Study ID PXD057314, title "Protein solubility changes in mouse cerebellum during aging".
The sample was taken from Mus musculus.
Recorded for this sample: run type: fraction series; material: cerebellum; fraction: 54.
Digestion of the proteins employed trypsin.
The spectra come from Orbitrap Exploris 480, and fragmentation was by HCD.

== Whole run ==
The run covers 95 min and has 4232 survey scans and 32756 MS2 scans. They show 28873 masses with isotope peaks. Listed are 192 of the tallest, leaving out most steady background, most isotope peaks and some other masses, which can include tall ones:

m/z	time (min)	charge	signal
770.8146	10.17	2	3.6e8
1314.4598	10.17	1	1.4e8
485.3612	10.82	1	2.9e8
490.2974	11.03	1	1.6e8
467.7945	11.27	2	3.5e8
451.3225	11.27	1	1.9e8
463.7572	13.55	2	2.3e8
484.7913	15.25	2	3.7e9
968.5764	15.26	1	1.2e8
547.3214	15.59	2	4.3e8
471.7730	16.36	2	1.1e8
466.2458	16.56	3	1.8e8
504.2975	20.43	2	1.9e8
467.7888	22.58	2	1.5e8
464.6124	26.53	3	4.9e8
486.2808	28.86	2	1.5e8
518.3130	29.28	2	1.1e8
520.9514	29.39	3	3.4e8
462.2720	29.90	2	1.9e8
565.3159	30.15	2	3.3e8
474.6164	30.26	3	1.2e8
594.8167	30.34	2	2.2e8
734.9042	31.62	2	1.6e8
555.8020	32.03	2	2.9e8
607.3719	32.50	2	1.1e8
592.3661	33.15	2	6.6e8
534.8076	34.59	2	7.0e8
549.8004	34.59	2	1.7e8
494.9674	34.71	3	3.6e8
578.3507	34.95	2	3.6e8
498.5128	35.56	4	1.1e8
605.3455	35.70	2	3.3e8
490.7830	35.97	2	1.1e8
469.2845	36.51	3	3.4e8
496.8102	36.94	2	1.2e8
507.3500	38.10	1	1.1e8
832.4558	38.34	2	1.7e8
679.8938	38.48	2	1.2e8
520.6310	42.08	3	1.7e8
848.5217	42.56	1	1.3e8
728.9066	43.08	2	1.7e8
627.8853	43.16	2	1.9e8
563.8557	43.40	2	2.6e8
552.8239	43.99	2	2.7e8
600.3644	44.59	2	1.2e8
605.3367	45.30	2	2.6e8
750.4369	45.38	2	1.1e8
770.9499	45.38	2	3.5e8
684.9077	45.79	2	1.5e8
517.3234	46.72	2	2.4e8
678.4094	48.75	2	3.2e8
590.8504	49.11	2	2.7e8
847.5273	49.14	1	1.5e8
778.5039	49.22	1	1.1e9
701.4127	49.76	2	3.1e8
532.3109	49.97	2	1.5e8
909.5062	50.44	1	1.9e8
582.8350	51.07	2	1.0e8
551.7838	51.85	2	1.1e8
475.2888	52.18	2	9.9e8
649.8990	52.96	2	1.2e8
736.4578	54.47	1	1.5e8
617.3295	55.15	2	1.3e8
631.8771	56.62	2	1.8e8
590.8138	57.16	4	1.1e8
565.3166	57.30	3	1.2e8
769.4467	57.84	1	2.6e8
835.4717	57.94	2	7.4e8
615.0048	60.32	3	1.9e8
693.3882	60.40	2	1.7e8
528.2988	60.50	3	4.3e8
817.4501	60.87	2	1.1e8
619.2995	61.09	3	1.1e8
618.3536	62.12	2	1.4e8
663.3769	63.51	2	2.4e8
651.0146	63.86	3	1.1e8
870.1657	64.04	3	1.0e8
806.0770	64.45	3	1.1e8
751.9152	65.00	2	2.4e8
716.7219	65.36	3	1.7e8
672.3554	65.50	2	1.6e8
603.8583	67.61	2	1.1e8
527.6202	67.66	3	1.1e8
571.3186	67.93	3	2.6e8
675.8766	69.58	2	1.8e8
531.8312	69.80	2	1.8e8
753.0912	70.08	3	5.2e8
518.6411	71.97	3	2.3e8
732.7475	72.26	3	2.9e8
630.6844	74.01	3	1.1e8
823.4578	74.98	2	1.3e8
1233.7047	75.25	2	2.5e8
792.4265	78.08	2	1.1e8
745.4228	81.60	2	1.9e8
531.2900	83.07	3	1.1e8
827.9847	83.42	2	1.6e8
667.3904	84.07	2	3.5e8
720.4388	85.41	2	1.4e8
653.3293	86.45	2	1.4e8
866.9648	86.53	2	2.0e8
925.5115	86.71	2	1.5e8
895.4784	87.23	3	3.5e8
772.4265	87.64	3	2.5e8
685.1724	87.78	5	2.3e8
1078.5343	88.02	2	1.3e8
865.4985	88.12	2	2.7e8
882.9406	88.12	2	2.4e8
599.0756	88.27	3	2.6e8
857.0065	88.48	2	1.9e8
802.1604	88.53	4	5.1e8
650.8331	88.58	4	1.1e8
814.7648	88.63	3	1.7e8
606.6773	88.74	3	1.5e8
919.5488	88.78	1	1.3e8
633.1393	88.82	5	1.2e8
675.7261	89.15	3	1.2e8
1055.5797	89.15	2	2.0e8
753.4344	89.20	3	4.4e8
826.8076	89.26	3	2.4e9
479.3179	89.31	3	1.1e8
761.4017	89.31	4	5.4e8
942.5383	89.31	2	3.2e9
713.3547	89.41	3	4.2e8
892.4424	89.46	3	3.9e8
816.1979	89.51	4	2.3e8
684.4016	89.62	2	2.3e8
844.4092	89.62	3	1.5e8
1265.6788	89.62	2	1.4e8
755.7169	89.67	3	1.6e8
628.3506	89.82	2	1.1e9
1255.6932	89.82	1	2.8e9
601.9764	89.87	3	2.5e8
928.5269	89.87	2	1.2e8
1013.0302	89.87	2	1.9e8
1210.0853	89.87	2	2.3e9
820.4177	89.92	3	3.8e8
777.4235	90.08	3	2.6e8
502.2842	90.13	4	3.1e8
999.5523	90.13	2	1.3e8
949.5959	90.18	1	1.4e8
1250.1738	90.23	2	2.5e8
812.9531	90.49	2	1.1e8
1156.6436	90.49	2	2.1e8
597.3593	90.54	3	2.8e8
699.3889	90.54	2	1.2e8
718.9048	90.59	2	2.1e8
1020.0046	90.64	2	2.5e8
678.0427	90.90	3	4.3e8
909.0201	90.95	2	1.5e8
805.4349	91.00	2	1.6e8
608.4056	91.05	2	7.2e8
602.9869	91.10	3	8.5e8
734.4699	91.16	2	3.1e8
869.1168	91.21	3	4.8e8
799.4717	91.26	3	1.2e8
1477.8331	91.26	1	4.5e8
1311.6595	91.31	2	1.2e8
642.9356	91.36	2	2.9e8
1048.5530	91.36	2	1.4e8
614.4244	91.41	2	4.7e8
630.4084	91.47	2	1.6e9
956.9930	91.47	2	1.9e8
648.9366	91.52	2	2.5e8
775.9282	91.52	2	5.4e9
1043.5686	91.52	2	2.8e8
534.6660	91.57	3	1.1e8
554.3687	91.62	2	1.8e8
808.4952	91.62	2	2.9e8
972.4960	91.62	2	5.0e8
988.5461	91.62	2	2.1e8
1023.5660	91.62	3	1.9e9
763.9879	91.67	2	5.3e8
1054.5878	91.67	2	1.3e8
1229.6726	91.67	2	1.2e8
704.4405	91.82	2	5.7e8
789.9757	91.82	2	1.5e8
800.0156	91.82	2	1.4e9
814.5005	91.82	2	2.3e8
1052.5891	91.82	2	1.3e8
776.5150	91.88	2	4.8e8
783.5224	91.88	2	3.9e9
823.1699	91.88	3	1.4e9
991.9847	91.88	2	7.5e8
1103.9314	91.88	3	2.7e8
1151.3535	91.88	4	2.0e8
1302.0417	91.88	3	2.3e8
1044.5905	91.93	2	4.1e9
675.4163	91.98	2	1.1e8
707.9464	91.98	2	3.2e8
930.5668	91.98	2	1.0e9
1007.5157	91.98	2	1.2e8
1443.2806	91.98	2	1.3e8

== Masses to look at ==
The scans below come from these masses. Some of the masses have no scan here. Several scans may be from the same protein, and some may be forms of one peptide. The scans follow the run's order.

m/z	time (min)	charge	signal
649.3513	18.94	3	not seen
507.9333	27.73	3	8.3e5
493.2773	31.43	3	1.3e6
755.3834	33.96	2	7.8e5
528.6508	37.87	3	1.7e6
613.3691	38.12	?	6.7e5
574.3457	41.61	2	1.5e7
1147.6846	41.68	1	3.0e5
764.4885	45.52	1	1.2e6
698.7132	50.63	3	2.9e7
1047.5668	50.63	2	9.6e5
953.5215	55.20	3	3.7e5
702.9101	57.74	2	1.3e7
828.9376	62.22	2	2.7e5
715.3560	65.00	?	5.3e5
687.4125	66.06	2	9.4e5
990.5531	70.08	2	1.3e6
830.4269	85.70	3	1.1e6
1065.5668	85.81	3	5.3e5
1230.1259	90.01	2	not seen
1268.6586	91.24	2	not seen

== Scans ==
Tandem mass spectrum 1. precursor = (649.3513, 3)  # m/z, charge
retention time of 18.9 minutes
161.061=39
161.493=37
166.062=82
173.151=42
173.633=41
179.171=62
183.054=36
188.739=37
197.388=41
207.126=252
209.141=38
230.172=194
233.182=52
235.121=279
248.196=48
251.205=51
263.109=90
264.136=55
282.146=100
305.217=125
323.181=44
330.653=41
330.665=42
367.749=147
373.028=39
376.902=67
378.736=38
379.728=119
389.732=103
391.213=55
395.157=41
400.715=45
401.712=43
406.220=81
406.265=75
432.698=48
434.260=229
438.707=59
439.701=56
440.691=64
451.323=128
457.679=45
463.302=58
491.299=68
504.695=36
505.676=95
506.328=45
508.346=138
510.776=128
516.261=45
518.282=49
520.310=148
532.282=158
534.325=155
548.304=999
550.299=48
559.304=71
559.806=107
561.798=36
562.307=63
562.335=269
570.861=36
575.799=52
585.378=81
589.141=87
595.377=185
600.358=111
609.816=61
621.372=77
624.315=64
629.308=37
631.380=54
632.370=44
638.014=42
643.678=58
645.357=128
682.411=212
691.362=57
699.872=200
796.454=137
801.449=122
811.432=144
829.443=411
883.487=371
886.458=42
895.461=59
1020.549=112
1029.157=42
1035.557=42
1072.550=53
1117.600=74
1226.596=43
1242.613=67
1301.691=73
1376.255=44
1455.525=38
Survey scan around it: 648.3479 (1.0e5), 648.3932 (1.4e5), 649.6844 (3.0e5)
Fragment ions:
- 451.323: y1 +K(+304.21)
- 508.346: y2 +G
- 595.377: y3 +S
- 682.411: y4 +S
- 796.454: y5 +N
- 883.487: y6 +S
- 1020.549: y7 +H
- 510.776: y7++
- 1117.600: y8 +P
- 559.304: y8++
- 1301.691: y10 +PS
- 699.872: y11++ +P
- 434.260: b1 +(+304.21)-E
- 548.304: b2 +N
- 645.357: b3 +P
- 829.443: b5 +PS
- 532.282: b7++ +PH
- 575.799: b8++ +S
- 550.299: y8-H2O++
- 691.362: y11-NH3++
- 811.432: b5-H2O
- 406.265: a1
- 520.310: a2
- 801.449: a5
- 643.678: precursor-NH3+++
- 207.126: internal-PH-CO
- 235.121: internal-PH
- 264.136: internal-PPS-H2O
- 282.146: internal-PPS
- 516.261: internal-PPSPH
- 305.217: cleaved tag
Likeliest peptide: (+304.21)-ENPPSPHSNSSGK(+304.21) (confident)
Protein: Swi5-dependent recombination DNA repair protein 1 homolog (Sfr1, Q8BP27)

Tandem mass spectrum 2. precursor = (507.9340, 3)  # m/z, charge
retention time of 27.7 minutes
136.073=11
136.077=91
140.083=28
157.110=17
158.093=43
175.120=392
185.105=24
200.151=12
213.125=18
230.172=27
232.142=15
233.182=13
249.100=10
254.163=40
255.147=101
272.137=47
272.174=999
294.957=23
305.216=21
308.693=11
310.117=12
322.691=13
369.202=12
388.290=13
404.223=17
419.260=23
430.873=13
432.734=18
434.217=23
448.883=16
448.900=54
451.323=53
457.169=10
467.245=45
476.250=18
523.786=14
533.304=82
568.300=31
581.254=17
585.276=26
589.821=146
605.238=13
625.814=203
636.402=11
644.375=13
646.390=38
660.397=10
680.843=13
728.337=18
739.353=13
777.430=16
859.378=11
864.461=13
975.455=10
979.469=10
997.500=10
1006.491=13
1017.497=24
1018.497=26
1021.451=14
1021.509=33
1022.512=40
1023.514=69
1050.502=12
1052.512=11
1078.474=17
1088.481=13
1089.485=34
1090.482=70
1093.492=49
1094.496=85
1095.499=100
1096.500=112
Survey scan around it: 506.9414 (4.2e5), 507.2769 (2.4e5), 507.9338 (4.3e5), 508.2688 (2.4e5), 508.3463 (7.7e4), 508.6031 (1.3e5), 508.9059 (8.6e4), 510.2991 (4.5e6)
Fragment ions:
- 175.120: y1 +R
- 272.174: y2 +P
- 419.260: b1 +(+304.21)-N
- 533.304: b2 +N
- 646.390: b3 +L
- 777.430: b4 +M
- 864.461: b5 +S
- 568.300: b7++ +DR
- 625.814: b8++ +D
- 157.110: y1-H2O
- 158.093: y1-NH3
- 254.163: y2-H2O
- 255.147: y2-NH3
- 728.337: y6-NH3
- 859.378: y7-NH3
- 272.137: internal-DR
- 305.216: cleaved tag
Likeliest peptide: (+304.21)-NNLMSDRDPR (confident)
Protein: Protein ELYS (Ahctf1, Q8CJF7)

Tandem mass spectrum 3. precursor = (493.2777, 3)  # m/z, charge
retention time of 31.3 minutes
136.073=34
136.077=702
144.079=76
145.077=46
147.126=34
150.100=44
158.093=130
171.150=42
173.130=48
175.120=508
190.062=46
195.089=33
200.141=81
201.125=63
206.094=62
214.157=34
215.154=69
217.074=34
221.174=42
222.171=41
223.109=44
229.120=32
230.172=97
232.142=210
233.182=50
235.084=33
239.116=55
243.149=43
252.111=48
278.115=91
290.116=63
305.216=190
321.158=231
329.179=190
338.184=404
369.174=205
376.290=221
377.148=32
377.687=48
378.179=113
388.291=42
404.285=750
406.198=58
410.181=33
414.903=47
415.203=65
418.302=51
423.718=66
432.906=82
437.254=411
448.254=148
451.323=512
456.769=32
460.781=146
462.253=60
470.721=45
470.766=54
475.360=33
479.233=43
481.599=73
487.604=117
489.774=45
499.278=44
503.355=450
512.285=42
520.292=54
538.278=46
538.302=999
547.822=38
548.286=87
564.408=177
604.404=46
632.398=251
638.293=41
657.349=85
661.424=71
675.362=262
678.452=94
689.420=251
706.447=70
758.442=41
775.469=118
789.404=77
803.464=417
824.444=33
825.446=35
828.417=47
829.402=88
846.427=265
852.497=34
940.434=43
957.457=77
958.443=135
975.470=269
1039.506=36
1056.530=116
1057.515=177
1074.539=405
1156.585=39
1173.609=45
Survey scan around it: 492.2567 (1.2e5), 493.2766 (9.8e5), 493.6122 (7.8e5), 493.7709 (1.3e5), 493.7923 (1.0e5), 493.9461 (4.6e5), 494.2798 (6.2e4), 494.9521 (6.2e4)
Fragment ions:
- 175.120: y1 +R
- 338.184: y2 +Y
- 437.254: y3 +V
- 538.302: y4 +T
- 675.362: y5 +H
- 789.404: y6 +N
- 846.427: y7 +G
- 423.718: y7++
- 975.470: y8 +E
- 1074.539: y9 +V
- 404.285: b1 +(+304.21)-V
- 503.355: b2 +V
- 632.398: b3 +E
- 689.420: b4 +G
- 803.464: b5 +N
- 470.766: b6++ +H
- 158.093: y1-NH3
- 321.158: y2-NH3
- 520.292: y4-H2O
- 657.349: y5-H2O
- 329.179: y5-H2O++
- 828.417: y7-H2O
- 829.402: y7-NH3
- 415.203: y7-NH3++
- 957.457: y8-H2O
- 958.443: y8-NH3
- 479.233: y8-H2O++
- 1056.530: y9-H2O
- 1057.515: y9-NH3
- 462.253: b6-NH3++
- 512.285: b7-H2O++
- 376.290: a1
- 475.360: a2
- 604.404: a3
- 661.424: a4
- 775.469: a5
- 487.604: precursor-NH3+++
- 173.130: internal-TV-CO
- 201.125: internal-TV
- 229.120: internal-VE
- 239.116: internal-HT
- 252.111: internal-NH
- 410.181: internal-GNHT
- 136.077: immonium Y
- 305.216: cleaved tag
Likeliest peptide: (+304.21)-VVEGNHTVYR (confident)
Protein: Cytohesin-1 (Cyth1, Q9QX11)

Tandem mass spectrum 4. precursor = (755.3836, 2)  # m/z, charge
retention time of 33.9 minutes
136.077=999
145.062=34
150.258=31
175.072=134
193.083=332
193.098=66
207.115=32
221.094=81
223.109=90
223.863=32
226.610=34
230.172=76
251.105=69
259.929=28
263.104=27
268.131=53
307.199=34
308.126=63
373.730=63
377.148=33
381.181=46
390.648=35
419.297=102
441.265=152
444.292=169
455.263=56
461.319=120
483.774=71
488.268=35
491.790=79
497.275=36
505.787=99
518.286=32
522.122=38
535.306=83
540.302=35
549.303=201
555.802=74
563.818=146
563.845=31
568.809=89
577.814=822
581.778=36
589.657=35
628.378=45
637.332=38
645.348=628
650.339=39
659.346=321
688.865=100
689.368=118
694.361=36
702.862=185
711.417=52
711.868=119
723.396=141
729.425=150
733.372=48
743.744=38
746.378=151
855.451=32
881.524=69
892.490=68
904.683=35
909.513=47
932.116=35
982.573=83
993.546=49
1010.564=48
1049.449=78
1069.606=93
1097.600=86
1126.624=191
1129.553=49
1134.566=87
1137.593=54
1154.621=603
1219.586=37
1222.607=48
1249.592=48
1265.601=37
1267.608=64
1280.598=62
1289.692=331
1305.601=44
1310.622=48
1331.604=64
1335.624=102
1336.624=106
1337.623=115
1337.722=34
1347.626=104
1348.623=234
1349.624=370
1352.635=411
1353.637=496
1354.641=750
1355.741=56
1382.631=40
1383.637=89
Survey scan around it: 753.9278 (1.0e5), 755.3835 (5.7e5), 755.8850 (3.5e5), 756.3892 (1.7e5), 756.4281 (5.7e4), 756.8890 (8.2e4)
Fragment ions:
- 193.083: y2 +SS
- 1049.449: y10
- 461.319: b1 +(+304.21)-R
- 909.513: b5
- 455.263: b5++
- 1010.564: b6 +T
- 505.787: b6++
- 1097.600: b7 +S
- 549.303: b7++
- 1154.621: b8 +G
- 577.814: b8++
- 659.346: b9++ +Y
- 702.862: b10++ +S
- 175.072: y2-H2O
- 628.378: b3-NH3
- 729.425: b4-NH3
- 892.490: b5-NH3
- 993.546: b6-NH3
- 497.275: b6-NH3++
- 540.302: b7-H2O++
- 1137.593: b8-NH3
- 568.809: b8-H2O++
- 650.339: b9-H2O++
- 881.524: a5
- 982.573: a6
- 1069.606: a7
- 1126.624: a8
- 746.378: precursor-H2O++
- 308.126: internal-SGY
- 136.077: immonium Y
Likeliest peptide: (+304.21)-RPSTYTSGYSS (confident)
Protein: Protein dispatched homolog 2 (Disp2, Q8CIP5)

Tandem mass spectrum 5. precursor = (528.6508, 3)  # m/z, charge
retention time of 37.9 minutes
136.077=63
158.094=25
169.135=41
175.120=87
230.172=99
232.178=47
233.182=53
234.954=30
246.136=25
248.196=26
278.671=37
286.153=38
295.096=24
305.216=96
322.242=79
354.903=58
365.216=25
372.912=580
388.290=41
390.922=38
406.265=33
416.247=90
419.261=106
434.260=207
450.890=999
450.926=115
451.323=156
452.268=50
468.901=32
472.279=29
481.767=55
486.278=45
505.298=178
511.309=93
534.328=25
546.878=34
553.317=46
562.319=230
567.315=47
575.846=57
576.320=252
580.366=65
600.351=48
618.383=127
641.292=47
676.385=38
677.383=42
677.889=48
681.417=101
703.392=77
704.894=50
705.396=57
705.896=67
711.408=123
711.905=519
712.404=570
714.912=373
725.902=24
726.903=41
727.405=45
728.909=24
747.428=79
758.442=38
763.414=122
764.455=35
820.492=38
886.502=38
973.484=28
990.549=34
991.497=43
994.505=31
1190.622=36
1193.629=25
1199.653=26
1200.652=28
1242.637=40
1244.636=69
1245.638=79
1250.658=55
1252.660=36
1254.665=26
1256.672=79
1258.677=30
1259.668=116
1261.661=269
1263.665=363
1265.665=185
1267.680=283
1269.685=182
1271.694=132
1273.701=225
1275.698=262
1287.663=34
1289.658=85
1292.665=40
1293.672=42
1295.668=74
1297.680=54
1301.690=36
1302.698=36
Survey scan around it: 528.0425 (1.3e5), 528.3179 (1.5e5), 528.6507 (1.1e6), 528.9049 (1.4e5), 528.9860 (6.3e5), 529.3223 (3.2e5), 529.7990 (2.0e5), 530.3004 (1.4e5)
Fragment ions:
- 451.323: y1 +K(+304.21)
- 580.366: y2 +E
- 681.417: y3 +T
- 419.261: y4++ +R
- 575.846: y7++ +ALE
- 434.260: b1 +(+304.21)-E
- 505.298: b2 +A
- 618.383: b3 +L
- 747.428: b4 +E
- 452.268: b5++ +R
- 567.315: b7++ +TE
- 820.492: y4-NH3
- 886.502: b5-NH3
- 406.265: a1
- 305.216: cleaved tag
Likeliest peptide: (+304.21)-EALERTEK(+304.21) (fairly confident)
Protein: Alpha-actinin-1 (Actn1, Q7TPR4) (or a close relative)

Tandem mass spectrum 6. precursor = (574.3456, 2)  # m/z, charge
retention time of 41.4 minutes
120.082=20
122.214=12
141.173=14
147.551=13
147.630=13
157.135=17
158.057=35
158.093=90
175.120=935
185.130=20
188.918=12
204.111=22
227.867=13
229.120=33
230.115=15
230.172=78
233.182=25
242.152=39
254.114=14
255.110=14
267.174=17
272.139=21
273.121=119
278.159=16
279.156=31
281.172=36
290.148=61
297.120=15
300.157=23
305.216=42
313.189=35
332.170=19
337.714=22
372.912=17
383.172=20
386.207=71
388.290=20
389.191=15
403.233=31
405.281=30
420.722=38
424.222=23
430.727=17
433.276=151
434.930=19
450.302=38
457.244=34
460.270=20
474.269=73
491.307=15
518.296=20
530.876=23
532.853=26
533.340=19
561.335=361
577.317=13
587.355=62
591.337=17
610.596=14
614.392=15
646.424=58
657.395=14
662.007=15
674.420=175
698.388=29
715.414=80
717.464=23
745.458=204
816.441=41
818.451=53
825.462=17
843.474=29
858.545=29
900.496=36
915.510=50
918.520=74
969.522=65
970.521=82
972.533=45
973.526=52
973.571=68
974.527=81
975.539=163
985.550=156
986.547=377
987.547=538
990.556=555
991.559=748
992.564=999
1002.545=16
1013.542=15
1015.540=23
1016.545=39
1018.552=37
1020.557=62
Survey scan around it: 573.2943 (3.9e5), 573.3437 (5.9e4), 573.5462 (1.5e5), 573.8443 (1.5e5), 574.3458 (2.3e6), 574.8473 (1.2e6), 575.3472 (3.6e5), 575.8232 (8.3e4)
Fragment ions:
- 175.120: y1 +R
- 290.148: y2 +D
- 403.233: y3 +L
- 474.269: y4 +A
- 587.355: y5 +I
- 715.414: y6 +Q
- 433.276: b1 +(+304.21)-Q
- 561.335: b2 +Q
- 674.420: b3 +I
- 745.458: b4 +A
- 858.545: b5 +L
- 973.571: b6 +D
- 158.093: y1-NH3
- 272.139: y2-H2O
- 273.121: y2-NH3
- 386.207: y3-NH3
- 457.244: y4-NH3
- 698.388: y6-NH3
- 657.395: b3-NH3
- 405.281: a1
- 533.340: a2
- 646.424: a3
- 717.464: a4
- 300.157: internal-ALD
- 313.189: internal-QIA
- 305.216: cleaved tag
Likeliest peptide: (+304.21)-QQIALDR (confident)
Protein: UBX domain-containing protein 4 (Ubxn4, Q8VCH8)

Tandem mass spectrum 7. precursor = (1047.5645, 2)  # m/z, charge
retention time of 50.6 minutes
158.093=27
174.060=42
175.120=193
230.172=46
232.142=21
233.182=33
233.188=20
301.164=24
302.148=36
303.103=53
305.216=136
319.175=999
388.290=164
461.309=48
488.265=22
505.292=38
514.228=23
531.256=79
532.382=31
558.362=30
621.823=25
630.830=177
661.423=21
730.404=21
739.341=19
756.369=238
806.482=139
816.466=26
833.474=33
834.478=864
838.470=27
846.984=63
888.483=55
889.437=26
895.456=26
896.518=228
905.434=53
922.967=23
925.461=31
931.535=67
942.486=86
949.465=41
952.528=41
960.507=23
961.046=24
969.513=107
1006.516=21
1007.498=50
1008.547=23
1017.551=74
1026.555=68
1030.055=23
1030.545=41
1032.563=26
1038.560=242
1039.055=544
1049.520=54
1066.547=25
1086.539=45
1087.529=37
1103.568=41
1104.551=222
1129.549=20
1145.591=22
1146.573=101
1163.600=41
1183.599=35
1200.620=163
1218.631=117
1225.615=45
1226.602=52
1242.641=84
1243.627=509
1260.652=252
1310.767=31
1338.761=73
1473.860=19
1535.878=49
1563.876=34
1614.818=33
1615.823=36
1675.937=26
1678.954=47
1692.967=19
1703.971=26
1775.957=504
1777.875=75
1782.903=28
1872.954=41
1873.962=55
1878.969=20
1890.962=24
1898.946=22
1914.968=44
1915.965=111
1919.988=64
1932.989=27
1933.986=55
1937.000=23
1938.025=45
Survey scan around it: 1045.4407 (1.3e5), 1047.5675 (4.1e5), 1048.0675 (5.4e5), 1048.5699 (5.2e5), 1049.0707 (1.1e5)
Fragment ions:
- 175.120: y1 +R
- 232.142: y2 +G
- 319.175: y3 +S
- 531.256: y5 +PD
- 756.369: y7 +PQ
- 1066.547: y10 +PGR
- 1163.600: y11 +P
- 1260.652: y12 +P
- 630.830: y12++
- 1692.967: y13 +K(+304.21)
- 846.984: y13++
- 896.518: y14++ +V
- 961.046: y15++ +E
- 174.060: b1 +(+42.01)-M
- 303.103: b2 +E
- 834.478: b4 +VK(+304.21)
- 931.535: b5 +P
- 1338.761: b9
- 1563.876: b11 +PQ
- 1775.957: b13 +PD
- 888.483: b13++
- 960.507: b15++ +SG
- 158.093: y1-NH3
- 301.164: y3-H2O
- 302.148: y3-NH3
- 514.228: y5-NH3
- 739.341: y7-NH3
- 1049.520: y10-NH3
- 1145.591: y11-H2O
- 1146.573: y11-NH3
- 1242.641: y12-H2O
- 1243.627: y12-NH3
- 621.823: y12-H2O++
- 1675.937: y13-NH3
- 838.470: y13-NH3++
- 952.528: y15-NH3++
- 816.466: b4-H2O
- 806.482: a4
- 1310.767: a9
- 1535.878: a11
- 1038.560: precursor-H2O++
- 1039.055: precursor-NH3++
- 505.292: internal-PPPGR
- 532.382: internal-VK(+304.21)
- 661.423: internal-EVK(+304.21)
- 305.216: cleaved tag
Likeliest peptide: (+42.01)-MEVK(+304.21)PPPGRPQPDSGR (confident)
Protein: Heterogeneous nuclear ribonucleoprotein A3 (Hnrnpa3, Q8BG05)

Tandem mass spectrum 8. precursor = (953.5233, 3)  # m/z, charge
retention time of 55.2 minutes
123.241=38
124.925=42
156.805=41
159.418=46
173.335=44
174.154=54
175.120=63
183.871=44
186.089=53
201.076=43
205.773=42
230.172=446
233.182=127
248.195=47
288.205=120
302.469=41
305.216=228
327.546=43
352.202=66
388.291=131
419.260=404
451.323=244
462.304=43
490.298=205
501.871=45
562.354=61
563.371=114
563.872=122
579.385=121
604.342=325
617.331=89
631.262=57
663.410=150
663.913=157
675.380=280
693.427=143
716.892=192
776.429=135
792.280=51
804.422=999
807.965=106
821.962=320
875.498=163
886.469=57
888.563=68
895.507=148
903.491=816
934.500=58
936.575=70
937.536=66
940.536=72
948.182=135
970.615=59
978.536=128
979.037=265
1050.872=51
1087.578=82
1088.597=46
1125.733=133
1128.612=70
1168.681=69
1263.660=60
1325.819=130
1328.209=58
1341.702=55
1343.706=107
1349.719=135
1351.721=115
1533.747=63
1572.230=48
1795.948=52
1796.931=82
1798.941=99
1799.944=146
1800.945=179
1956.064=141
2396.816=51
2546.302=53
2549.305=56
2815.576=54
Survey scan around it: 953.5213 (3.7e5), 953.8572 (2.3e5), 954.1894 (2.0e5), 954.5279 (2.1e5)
Fragment ions:
- 451.323: y1 +K(+304.21)
- 579.385: y2 +Q
- 693.427: y3 +N
- 1125.733: y4 +K(+304.21)
- 563.371: y4++
- 1325.819: y6 +AE
- 663.410: y6++
- 1956.064: y12
- 978.536: y12++
- 419.260: b1 +(+304.21)-N
- 490.298: b2 +A
- 604.342: b3 +N
- 675.380: b4 +A
- 804.422: b5 +E
- 903.491: b6 +V
- 1087.578: b8 +PS
- 1533.747: b12
- 562.354: y2-NH3
- 886.469: b6-NH3
- 462.304: a2
- 776.429: a5
- 875.498: a6
- 186.089: internal-AN
- 631.262: internal-PSTTED
- 305.216: cleaved tag
- 563.872: y4++ M+1
- 663.913: y6++ M+1
- 979.037: y12++ M+1
Likeliest peptide: (+304.21)-NANAEVPSTTEDAEK(+304.21)NQK(+304.21) (confident)
Protein: Axin-1 (Axin1, O35625)

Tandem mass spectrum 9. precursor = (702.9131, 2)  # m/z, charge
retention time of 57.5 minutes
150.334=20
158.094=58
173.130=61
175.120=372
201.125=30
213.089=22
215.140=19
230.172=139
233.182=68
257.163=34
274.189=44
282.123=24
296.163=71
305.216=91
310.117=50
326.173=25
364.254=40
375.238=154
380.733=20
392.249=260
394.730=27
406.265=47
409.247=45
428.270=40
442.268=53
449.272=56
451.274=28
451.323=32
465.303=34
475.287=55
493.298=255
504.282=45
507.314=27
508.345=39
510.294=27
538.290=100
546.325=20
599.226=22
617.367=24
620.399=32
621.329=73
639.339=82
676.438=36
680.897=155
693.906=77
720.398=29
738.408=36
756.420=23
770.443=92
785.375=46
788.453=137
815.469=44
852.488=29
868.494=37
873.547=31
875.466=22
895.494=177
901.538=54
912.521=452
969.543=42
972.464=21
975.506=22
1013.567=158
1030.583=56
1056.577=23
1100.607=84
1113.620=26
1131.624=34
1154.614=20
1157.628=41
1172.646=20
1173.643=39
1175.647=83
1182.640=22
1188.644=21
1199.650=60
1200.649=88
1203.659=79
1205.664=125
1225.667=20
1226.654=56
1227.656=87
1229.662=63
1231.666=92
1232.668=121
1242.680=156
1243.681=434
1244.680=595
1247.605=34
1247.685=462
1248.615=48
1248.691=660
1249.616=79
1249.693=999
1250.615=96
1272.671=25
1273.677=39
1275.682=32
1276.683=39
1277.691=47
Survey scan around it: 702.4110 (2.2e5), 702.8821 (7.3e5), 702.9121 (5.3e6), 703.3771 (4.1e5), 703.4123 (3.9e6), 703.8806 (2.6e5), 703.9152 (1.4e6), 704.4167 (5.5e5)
Fragment ions:
- 175.120: y1 +R
- 274.189: y2 +V
- 375.238: y3 +T
- 504.282: y4 +E
- 617.367: y5 +L
- 815.469: y7 +PT
- 912.521: y8 +P
- 1013.567: y9 +T
- 392.249: b1 +(+304.21)-S
- 493.298: b2 +T
- 788.453: b5 +PPT
- 901.538: b6 +L
- 1030.583: b7 +E
- 1131.624: b8 +T
- 158.094: y1-NH3
- 257.163: y2-NH3
- 895.494: y8-NH3
- 475.287: b2-H2O
- 770.443: b5-H2O
- 1113.620: b8-H2O
- 364.254: a1
- 465.303: a2
- 873.547: a6
- 693.906: precursor-H2O++
- 296.163: internal-TPP
- 409.247: internal-PPTL
- 538.290: internal-PPTLE
- 639.339: internal-PPTLET
- 305.216: cleaved tag
Likeliest peptide: (+304.21)-STPPTLETVR (confident)
Protein: RING finger protein 214 (Rnf214, Q8BFU3)

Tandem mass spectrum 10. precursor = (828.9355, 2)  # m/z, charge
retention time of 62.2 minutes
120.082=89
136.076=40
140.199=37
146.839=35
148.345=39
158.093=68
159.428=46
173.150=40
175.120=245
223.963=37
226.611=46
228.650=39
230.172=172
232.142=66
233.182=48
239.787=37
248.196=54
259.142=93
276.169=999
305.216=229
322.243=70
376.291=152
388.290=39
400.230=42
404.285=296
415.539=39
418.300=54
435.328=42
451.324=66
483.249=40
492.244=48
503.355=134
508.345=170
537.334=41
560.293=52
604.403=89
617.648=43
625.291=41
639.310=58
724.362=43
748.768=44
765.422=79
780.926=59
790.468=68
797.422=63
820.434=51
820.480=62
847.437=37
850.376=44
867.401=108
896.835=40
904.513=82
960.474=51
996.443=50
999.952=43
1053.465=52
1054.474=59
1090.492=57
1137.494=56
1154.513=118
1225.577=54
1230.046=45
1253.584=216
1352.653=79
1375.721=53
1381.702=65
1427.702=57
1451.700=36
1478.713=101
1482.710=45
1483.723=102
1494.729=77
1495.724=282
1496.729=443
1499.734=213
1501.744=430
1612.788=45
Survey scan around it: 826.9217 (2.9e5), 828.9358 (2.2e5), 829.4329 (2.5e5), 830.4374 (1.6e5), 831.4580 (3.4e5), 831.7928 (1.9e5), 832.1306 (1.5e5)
Fragment ions:
- 175.120: y1 +R
- 276.169: y2 +T
- 492.244: y4 +TD
- 639.310: y5 +F
- 867.401: y7 +NN
- 996.443: y8 +E
- 1053.465: y9 +G
- 1154.513: y10 +T
- 1253.584: y11 +V
- 404.285: b1 +(+304.21)-V
- 503.355: b2 +V
- 604.403: b3 +T
- 790.468: b5 +GE
- 904.513: b6 +N
- 1381.702: b10
- 158.093: y1-NH3
- 259.142: y2-NH3
- 850.376: y7-NH3
- 1137.494: y10-NH3
- 376.291: a1
- 120.082: immonium F
- 305.216: cleaved tag
- 1054.474: y9 M+1
Likeliest peptide: (+304.21)-VVTGENNFTDTR (confident)
Protein: Protein FAM193A (Fam193a, Q8CGI1)

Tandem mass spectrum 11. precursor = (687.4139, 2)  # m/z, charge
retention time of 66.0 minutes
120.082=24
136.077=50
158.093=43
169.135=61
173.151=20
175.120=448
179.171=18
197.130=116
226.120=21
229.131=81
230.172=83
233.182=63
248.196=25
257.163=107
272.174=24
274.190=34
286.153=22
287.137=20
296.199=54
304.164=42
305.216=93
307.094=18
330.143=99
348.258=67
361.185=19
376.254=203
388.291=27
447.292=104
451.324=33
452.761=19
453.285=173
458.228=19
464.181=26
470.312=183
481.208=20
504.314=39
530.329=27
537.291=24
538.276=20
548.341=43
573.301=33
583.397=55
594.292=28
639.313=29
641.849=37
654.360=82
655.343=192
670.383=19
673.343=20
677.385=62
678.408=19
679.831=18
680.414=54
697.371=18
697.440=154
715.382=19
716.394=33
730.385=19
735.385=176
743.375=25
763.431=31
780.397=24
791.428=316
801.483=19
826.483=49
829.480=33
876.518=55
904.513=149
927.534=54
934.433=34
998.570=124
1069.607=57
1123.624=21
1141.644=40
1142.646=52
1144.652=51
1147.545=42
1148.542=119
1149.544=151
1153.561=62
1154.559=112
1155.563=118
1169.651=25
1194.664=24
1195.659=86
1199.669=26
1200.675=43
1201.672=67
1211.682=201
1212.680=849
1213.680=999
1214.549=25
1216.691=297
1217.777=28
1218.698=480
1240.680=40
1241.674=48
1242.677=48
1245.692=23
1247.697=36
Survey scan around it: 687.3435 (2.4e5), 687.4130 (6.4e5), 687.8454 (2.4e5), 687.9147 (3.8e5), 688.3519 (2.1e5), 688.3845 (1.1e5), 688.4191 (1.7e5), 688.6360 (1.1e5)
Fragment ions:
- 175.120: y1 +R
- 274.190: y2 +V
- 470.312: y4 +PV
- 583.397: y5 +I
- 697.440: y6 +N
- 826.483: y7 +E
- 927.534: y8 +T
- 998.570: y9 +A
- 376.254: b1 +(+304.21)-A
- 447.292: b2 +A
- 548.341: b3 +T
- 677.385: b4 +E
- 791.428: b5 +N
- 904.513: b6 +I
- 158.093: y1-NH3
- 257.163: y2-NH3
- 453.285: y4-NH3
- 680.414: y6-NH3
- 530.329: b3-H2O
- 348.258: a1
- 763.431: a5
- 876.518: a6
- 678.408: precursor-H2O++
- 296.199: internal-PVV
- 458.228: internal-TENI
- 305.216: cleaved tag
Likeliest peptide: (+304.21)-AATENIPVVR (confident)
Protein: Parafibromin (Cdc73, Q8JZM7)

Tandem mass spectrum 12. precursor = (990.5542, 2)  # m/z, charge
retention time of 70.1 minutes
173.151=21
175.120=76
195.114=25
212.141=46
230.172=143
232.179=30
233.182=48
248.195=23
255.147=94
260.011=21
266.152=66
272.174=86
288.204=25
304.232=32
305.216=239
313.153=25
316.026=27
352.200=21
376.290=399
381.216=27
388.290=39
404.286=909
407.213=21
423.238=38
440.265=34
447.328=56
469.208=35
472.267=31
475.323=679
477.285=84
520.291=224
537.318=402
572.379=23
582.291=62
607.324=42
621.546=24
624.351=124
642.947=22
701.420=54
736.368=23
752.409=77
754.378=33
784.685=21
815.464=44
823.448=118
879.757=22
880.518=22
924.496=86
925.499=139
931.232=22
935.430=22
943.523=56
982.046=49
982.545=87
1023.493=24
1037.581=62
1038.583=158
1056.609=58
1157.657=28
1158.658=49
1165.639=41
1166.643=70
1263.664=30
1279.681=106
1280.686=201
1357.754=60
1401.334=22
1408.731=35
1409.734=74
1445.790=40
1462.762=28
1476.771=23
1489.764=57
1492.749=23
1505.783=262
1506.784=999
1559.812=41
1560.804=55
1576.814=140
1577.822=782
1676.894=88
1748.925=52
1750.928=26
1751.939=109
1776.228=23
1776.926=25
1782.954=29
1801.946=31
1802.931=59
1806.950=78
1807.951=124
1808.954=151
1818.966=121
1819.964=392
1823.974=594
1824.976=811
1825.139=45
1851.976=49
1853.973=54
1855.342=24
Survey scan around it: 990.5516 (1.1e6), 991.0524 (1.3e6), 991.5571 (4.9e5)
Fragment ions:
- 175.120: y1 +R
- 272.174: y2 +P
- 440.265: y4 +PA
- 537.318: y5 +P
- 624.351: y6 +S
- 752.409: y7 +Q
- 823.448: y8 +A
- 924.496: y9 +T
- 1037.581: y10 +L
- 1165.639: y11 +Q
- 1279.681: y12 +N
- 1408.731: y13 +E
- 1505.783: y14 +P
- 1576.814: y15 +A
- 404.286: b1 +(+304.21)-V
- 475.323: b2 +A
- 572.379: b3 +P
- 701.420: b4 +E
- 815.464: b5 +N
- 943.523: b6 +Q
- 1056.609: b7 +L
- 1157.657: b8 +T
- 255.147: y2-NH3
- 423.238: y4-NH3
- 520.291: y5-NH3
- 607.324: y6-NH3
- 376.290: a1
- 447.328: a2
- 982.046: precursor-NH3++
- 195.114: internal-PP
- 266.152: internal-PPA
- 313.153: internal-QSP
- 469.208: internal-PENQ
- 582.291: internal-PENQL
- 305.216: cleaved tag
- 982.545: precursor-NH3++ M+1
Likeliest peptide: (+304.21)-VAPENQLTAQSPPAPR (confident)
Protein: Protein ELYS (Ahctf1, Q8CJF7)

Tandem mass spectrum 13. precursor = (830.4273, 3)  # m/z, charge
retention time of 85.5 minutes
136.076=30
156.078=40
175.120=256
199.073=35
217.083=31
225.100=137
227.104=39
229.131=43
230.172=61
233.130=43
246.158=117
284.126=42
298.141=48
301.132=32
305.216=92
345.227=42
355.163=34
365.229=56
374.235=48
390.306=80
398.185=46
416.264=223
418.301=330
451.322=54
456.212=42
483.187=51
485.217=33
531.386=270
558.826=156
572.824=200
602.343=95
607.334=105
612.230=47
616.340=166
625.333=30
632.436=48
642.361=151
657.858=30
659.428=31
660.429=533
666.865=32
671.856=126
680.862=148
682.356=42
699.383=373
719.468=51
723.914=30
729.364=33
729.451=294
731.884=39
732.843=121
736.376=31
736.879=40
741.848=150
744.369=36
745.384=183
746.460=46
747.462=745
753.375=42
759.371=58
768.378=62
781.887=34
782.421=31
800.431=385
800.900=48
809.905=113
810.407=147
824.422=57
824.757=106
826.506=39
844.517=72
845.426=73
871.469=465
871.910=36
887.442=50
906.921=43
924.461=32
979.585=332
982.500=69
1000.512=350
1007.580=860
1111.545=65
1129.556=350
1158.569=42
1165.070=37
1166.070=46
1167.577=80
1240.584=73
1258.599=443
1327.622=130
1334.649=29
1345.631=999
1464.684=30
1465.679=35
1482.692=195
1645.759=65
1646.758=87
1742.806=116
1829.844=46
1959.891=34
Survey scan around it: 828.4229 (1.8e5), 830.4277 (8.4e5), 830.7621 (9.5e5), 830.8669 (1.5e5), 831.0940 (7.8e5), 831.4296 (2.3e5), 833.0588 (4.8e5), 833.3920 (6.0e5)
Fragment ions:
- 175.120: y1 +R
- 246.158: y2 +A
- 345.227: y3 +V
- 416.264: y4 +A
- 642.361: y6 +PE
- 699.383: y7 +G
- 800.431: y8 +T
- 871.469: y9 +A
- 1000.512: y10 +E
- 1129.556: y11 +E
- 1258.599: y12 +E
- 1345.631: y13 +S
- 1482.692: y14 +H
- 741.848: y14++
- 1645.759: y15 +Y
- 1742.806: y16 +P
- 871.910: y16++
- 1829.844: y17 +S
- 418.301: b1 +(+304.21)-L
- 531.386: b2 +L
- 660.429: b3 +E
- 747.462: b4 +S
- 844.517: b5 +P
- 1007.580: b6 +Y
- 572.824: b7++ +H
- 616.340: b8++ +S
- 680.862: b9++ +E
- 745.384: b10++ +E
- 809.905: b11++ +E
- 845.426: b12++ +A
- 924.461: b14++ +TG
- 229.131: y2-NH3
- 625.333: y6-NH3
- 682.356: y7-NH3
- 782.421: y8-H2O
- 982.500: y10-H2O
- 1111.545: y11-H2O
- 1240.584: y12-H2O
- 1327.622: y13-H2O
- 1464.684: y14-H2O
- 732.843: y14-H2O++
- 729.451: b4-H2O
- 826.506: b5-H2O
- 607.334: b8-H2O++
- 671.856: b9-H2O++
- 736.376: b10-H2O++
- 800.900: b11-H2O++
- 390.306: a1
- 632.436: a3
- 719.468: a4
- 979.585: a6
- 824.422: precursor-H2O+++
- 824.757: precursor-NH3+++
- 199.073: internal-ES-H2O
- 217.083: internal-ES
- 225.100: internal-HS
- 227.104: internal-PE
- 284.126: internal-GPE
- 298.141: internal-PEA
- 301.132: internal-YH
- 355.163: internal-GPEA
- 398.185: internal-PYH
- 483.187: internal-HSEE
- 485.217: internal-SPYH
- 136.076: immonium Y
- 305.216: cleaved tag
- 736.879: b10-H2O++ M+1
- 810.407: b11++ M+1
- 1465.679: y14-H2O M+1
- 1646.758: y15 M+1
Likeliest peptide: (+304.21)-LLESPYHSEEEATGPEAVAR (confident)
Protein: Protein adenylyltransferase SelO, mitochondrial (Selenoo, Q9DBC0)

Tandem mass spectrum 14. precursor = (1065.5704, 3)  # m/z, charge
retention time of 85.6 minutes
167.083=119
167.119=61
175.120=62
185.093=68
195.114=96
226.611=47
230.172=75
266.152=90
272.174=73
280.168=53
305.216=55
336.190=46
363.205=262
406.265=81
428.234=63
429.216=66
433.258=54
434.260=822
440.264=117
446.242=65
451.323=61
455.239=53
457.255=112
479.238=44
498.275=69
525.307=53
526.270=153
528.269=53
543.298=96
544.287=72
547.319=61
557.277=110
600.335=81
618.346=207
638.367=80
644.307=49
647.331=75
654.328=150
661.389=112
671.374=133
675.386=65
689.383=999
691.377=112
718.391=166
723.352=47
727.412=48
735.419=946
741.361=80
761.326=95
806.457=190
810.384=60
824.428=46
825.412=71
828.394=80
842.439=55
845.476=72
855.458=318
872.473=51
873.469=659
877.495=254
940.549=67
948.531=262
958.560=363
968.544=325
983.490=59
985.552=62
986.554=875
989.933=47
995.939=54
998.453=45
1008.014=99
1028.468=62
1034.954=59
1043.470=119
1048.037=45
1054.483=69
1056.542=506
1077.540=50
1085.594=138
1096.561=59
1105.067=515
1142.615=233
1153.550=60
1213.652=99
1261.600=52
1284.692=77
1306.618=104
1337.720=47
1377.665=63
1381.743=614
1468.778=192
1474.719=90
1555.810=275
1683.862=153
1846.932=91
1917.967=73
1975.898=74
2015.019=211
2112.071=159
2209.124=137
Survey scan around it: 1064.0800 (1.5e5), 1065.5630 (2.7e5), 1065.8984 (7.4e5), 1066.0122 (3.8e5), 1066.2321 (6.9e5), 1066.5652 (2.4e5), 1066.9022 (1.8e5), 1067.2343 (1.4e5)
Fragment ions:
- 175.120: y1 +R
- 272.174: y2 +P
- 440.264: y4 +PA
- 638.367: y6 +PT
- 735.419: y7 +P
- 806.457: y8 +A
- 877.495: y9 +A
- 948.531: y10 +A
- 1085.594: y11 +H
- 543.298: y11++
- 1142.615: y12 +G
- 1213.652: y13 +A
- 1284.692: y14 +A
- 1381.743: y15 +P
- 691.377: y15++
- 1468.778: y16 +S
- 1555.810: y17 +S
- 1683.862: y18 +Q
- 842.439: y18++
- 1846.932: y19 +Y
- 1917.967: y20 +A
- 2015.019: y21 +P
- 1008.014: y21++
- 2112.071: y22 +P
- 1056.542: y22++
- 2209.124: y23 +P
- 1105.067: y23++
- 434.260: b1 +(+304.21)-E
- 618.346: b3 +PS
- 689.383: b4 +A
- 873.469: b6 +PS
- 986.554: b7 +I
- 718.391: y7-NH3
- 1048.037: y22-NH3++
- 1096.561: y23-NH3++
- 600.335: b3-H2O
- 671.374: b4-H2O
- 855.458: b6-H2O
- 968.544: b7-H2O
- 406.265: a1
- 661.389: a4
- 845.476: a6
- 958.560: a7
- 167.083: internal-PS-H2O
- 167.119: internal-PP-CO
- 185.093: internal-PS
- 195.114: internal-PP
- 266.152: internal-PPA
- 363.205: internal-PPPA
- 429.216: internal-PPAY
- 526.270: internal-PPPAY
- 557.277: internal-PPAYQ
- 644.307: internal-PPAYQS
- 654.328: internal-PPPAYQ
- 305.216: cleaved tag
Likeliest peptide: (+304.21)-EPSAPSIPPPAYQSSPAAGHAAAPPTPAPR (fairly confident)
Protein: Programmed cell death 6-interacting protein (Pdcd6ip, Q9WU78)

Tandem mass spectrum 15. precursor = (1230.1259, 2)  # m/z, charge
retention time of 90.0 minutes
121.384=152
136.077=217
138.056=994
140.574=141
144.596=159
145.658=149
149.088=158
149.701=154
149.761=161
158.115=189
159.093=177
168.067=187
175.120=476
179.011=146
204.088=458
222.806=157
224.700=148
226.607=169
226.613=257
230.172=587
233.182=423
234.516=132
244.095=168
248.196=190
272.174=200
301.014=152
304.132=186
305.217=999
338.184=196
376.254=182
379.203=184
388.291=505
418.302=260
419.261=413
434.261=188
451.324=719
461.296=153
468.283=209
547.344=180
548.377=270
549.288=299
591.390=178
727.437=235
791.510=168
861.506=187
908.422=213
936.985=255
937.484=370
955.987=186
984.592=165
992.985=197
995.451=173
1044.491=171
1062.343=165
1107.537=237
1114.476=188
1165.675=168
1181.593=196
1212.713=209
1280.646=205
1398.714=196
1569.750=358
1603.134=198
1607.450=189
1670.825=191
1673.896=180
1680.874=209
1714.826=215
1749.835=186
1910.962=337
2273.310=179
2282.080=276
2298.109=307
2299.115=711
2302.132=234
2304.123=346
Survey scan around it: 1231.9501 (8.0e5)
Fragment ions:
- 451.324: y1 +K(+304.21)
- 727.437: y3 +FE
- 1680.874: y10
- 1910.962: y12 +TE
- 955.987: y12++
- 434.261: b1 +(+304.21)-E
- 549.288: b2 +D
- 908.422: b5 +TEE
- 1569.750: b10
- 136.077: immonium Y
- 305.217: cleaved tag
Likeliest peptide: (+304.21)-EDTEEYNLRDYFEK(+304.21) (confident)
Protein: Heterogeneous nuclear ribonucleoprotein A3 (Hnrnpa3, Q8BG05)

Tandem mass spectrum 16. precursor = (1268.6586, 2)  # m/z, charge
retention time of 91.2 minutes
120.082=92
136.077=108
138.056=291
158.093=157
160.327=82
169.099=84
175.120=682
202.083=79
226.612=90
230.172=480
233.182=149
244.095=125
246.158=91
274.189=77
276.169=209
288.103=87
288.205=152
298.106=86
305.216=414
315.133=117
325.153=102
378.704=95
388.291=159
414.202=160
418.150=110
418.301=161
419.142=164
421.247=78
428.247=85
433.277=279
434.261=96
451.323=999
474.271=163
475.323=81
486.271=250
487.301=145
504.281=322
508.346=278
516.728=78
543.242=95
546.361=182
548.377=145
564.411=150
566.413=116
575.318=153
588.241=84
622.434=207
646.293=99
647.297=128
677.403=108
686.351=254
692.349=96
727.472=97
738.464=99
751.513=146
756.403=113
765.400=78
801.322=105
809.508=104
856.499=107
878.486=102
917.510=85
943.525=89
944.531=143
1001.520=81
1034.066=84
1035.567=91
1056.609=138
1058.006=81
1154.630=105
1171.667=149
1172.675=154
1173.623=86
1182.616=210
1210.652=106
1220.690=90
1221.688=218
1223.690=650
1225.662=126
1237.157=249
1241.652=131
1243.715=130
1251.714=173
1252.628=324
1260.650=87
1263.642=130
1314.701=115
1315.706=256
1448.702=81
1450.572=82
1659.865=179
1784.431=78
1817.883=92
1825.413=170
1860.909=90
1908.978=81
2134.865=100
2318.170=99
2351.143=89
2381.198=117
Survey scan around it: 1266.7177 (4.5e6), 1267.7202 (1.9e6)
Fragment ions:
- 175.120: y1 +R
- 276.169: y2 +T
- 504.281: y4 +VE
- 575.318: y5 +A
- 856.499: y8 +PLA
- 943.525: y9 +S
- 1056.609: y10 +L
- 1314.701: y12 +EE
- 433.277: b1 +(+304.21)-Q
- 546.361: b2 +L
- 677.403: b3 +M
- 158.093: y1-NH3
- 486.271: y4-H2O
- 305.216: cleaved tag
Likeliest peptide: (+304.21)-QLMSQSQDEELSPLAAVETR (confident)
Protein: Centrosomal protein of 97 kDa (Cep97, Q9CZ62)

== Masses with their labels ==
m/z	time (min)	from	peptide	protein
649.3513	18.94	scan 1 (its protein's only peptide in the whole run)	(+304.21)-ENPPSPHSNSSGK(+304.21)	Sfr1 (rests on one peptide)
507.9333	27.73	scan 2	(+304.21)-NNLMSDRDPR	Ahctf1
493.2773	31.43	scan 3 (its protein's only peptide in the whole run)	(+304.21)-VVEGNHTVYR	Cyth1 (rests on one peptide)
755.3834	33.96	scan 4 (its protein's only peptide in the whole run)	(+304.21)-RPSTYTSGYSS	Disp2 (rests on one peptide)
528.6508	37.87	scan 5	(+304.21)-EALERTEK(+304.21)	Actn1 (or a close relative)
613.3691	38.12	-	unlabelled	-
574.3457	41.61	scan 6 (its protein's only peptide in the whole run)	(+304.21)-QQIALDR	Ubxn4 (rests on one peptide)
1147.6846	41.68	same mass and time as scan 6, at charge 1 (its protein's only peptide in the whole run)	(+304.21)-QQIALDR	Ubxn4 (rests on one peptide)
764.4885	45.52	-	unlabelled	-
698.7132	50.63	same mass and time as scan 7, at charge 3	(+42.01)-MEVK(+304.21)PPPGRPQPDSGR	Hnrnpa3
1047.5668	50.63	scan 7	(+42.01)-MEVK(+304.21)PPPGRPQPDSGR	Hnrnpa3
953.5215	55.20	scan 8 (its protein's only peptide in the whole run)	(+304.21)-NANAEVPSTTEDAEK(+304.21)NQK(+304.21)	Axin1 (rests on one peptide)
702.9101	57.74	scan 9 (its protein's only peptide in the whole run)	(+304.21)-STPPTLETVR	Rnf214 (rests on one peptide)
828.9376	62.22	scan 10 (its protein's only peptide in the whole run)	(+304.21)-VVTGENNFTDTR	Fam193a (rests on one peptide)
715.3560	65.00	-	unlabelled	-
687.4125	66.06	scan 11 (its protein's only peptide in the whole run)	(+304.21)-AATENIPVVR	Cdc73 (rests on one peptide)
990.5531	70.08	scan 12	(+304.21)-VAPENQLTAQSPPAPR	Ahctf1
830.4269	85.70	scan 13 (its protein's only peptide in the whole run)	(+304.21)-LLESPYHSEEEATGPEAVAR	Selenoo (rests on one peptide)
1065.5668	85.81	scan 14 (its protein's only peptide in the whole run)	(+304.21)-EPSAPSIPPPAYQSSPAAGHAAAPPTPAPR	Pdcd6ip (rests on one peptide)
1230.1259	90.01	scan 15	(+304.21)-EDTEEYNLRDYFEK(+304.21)	Hnrnpa3
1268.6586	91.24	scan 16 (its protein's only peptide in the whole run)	(+304.21)-QLMSQSQDEELSPLAAVETR	Cep97 (rests on one peptide)

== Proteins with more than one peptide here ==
- Scans 2 and 12: 2 peptides of Protein ELYS (Ahctf1, Q8CJF7). These scans cover residues 976-985 and 1782-1797 of its 2243 residues.
- Scans 7 and 15: 2 peptides of Heterogeneous nuclear ribonucleoprotein A3 (Hnrnpa3, Q8BG05). These scans cover residues 1-16 and 135-148 of its 379 residues.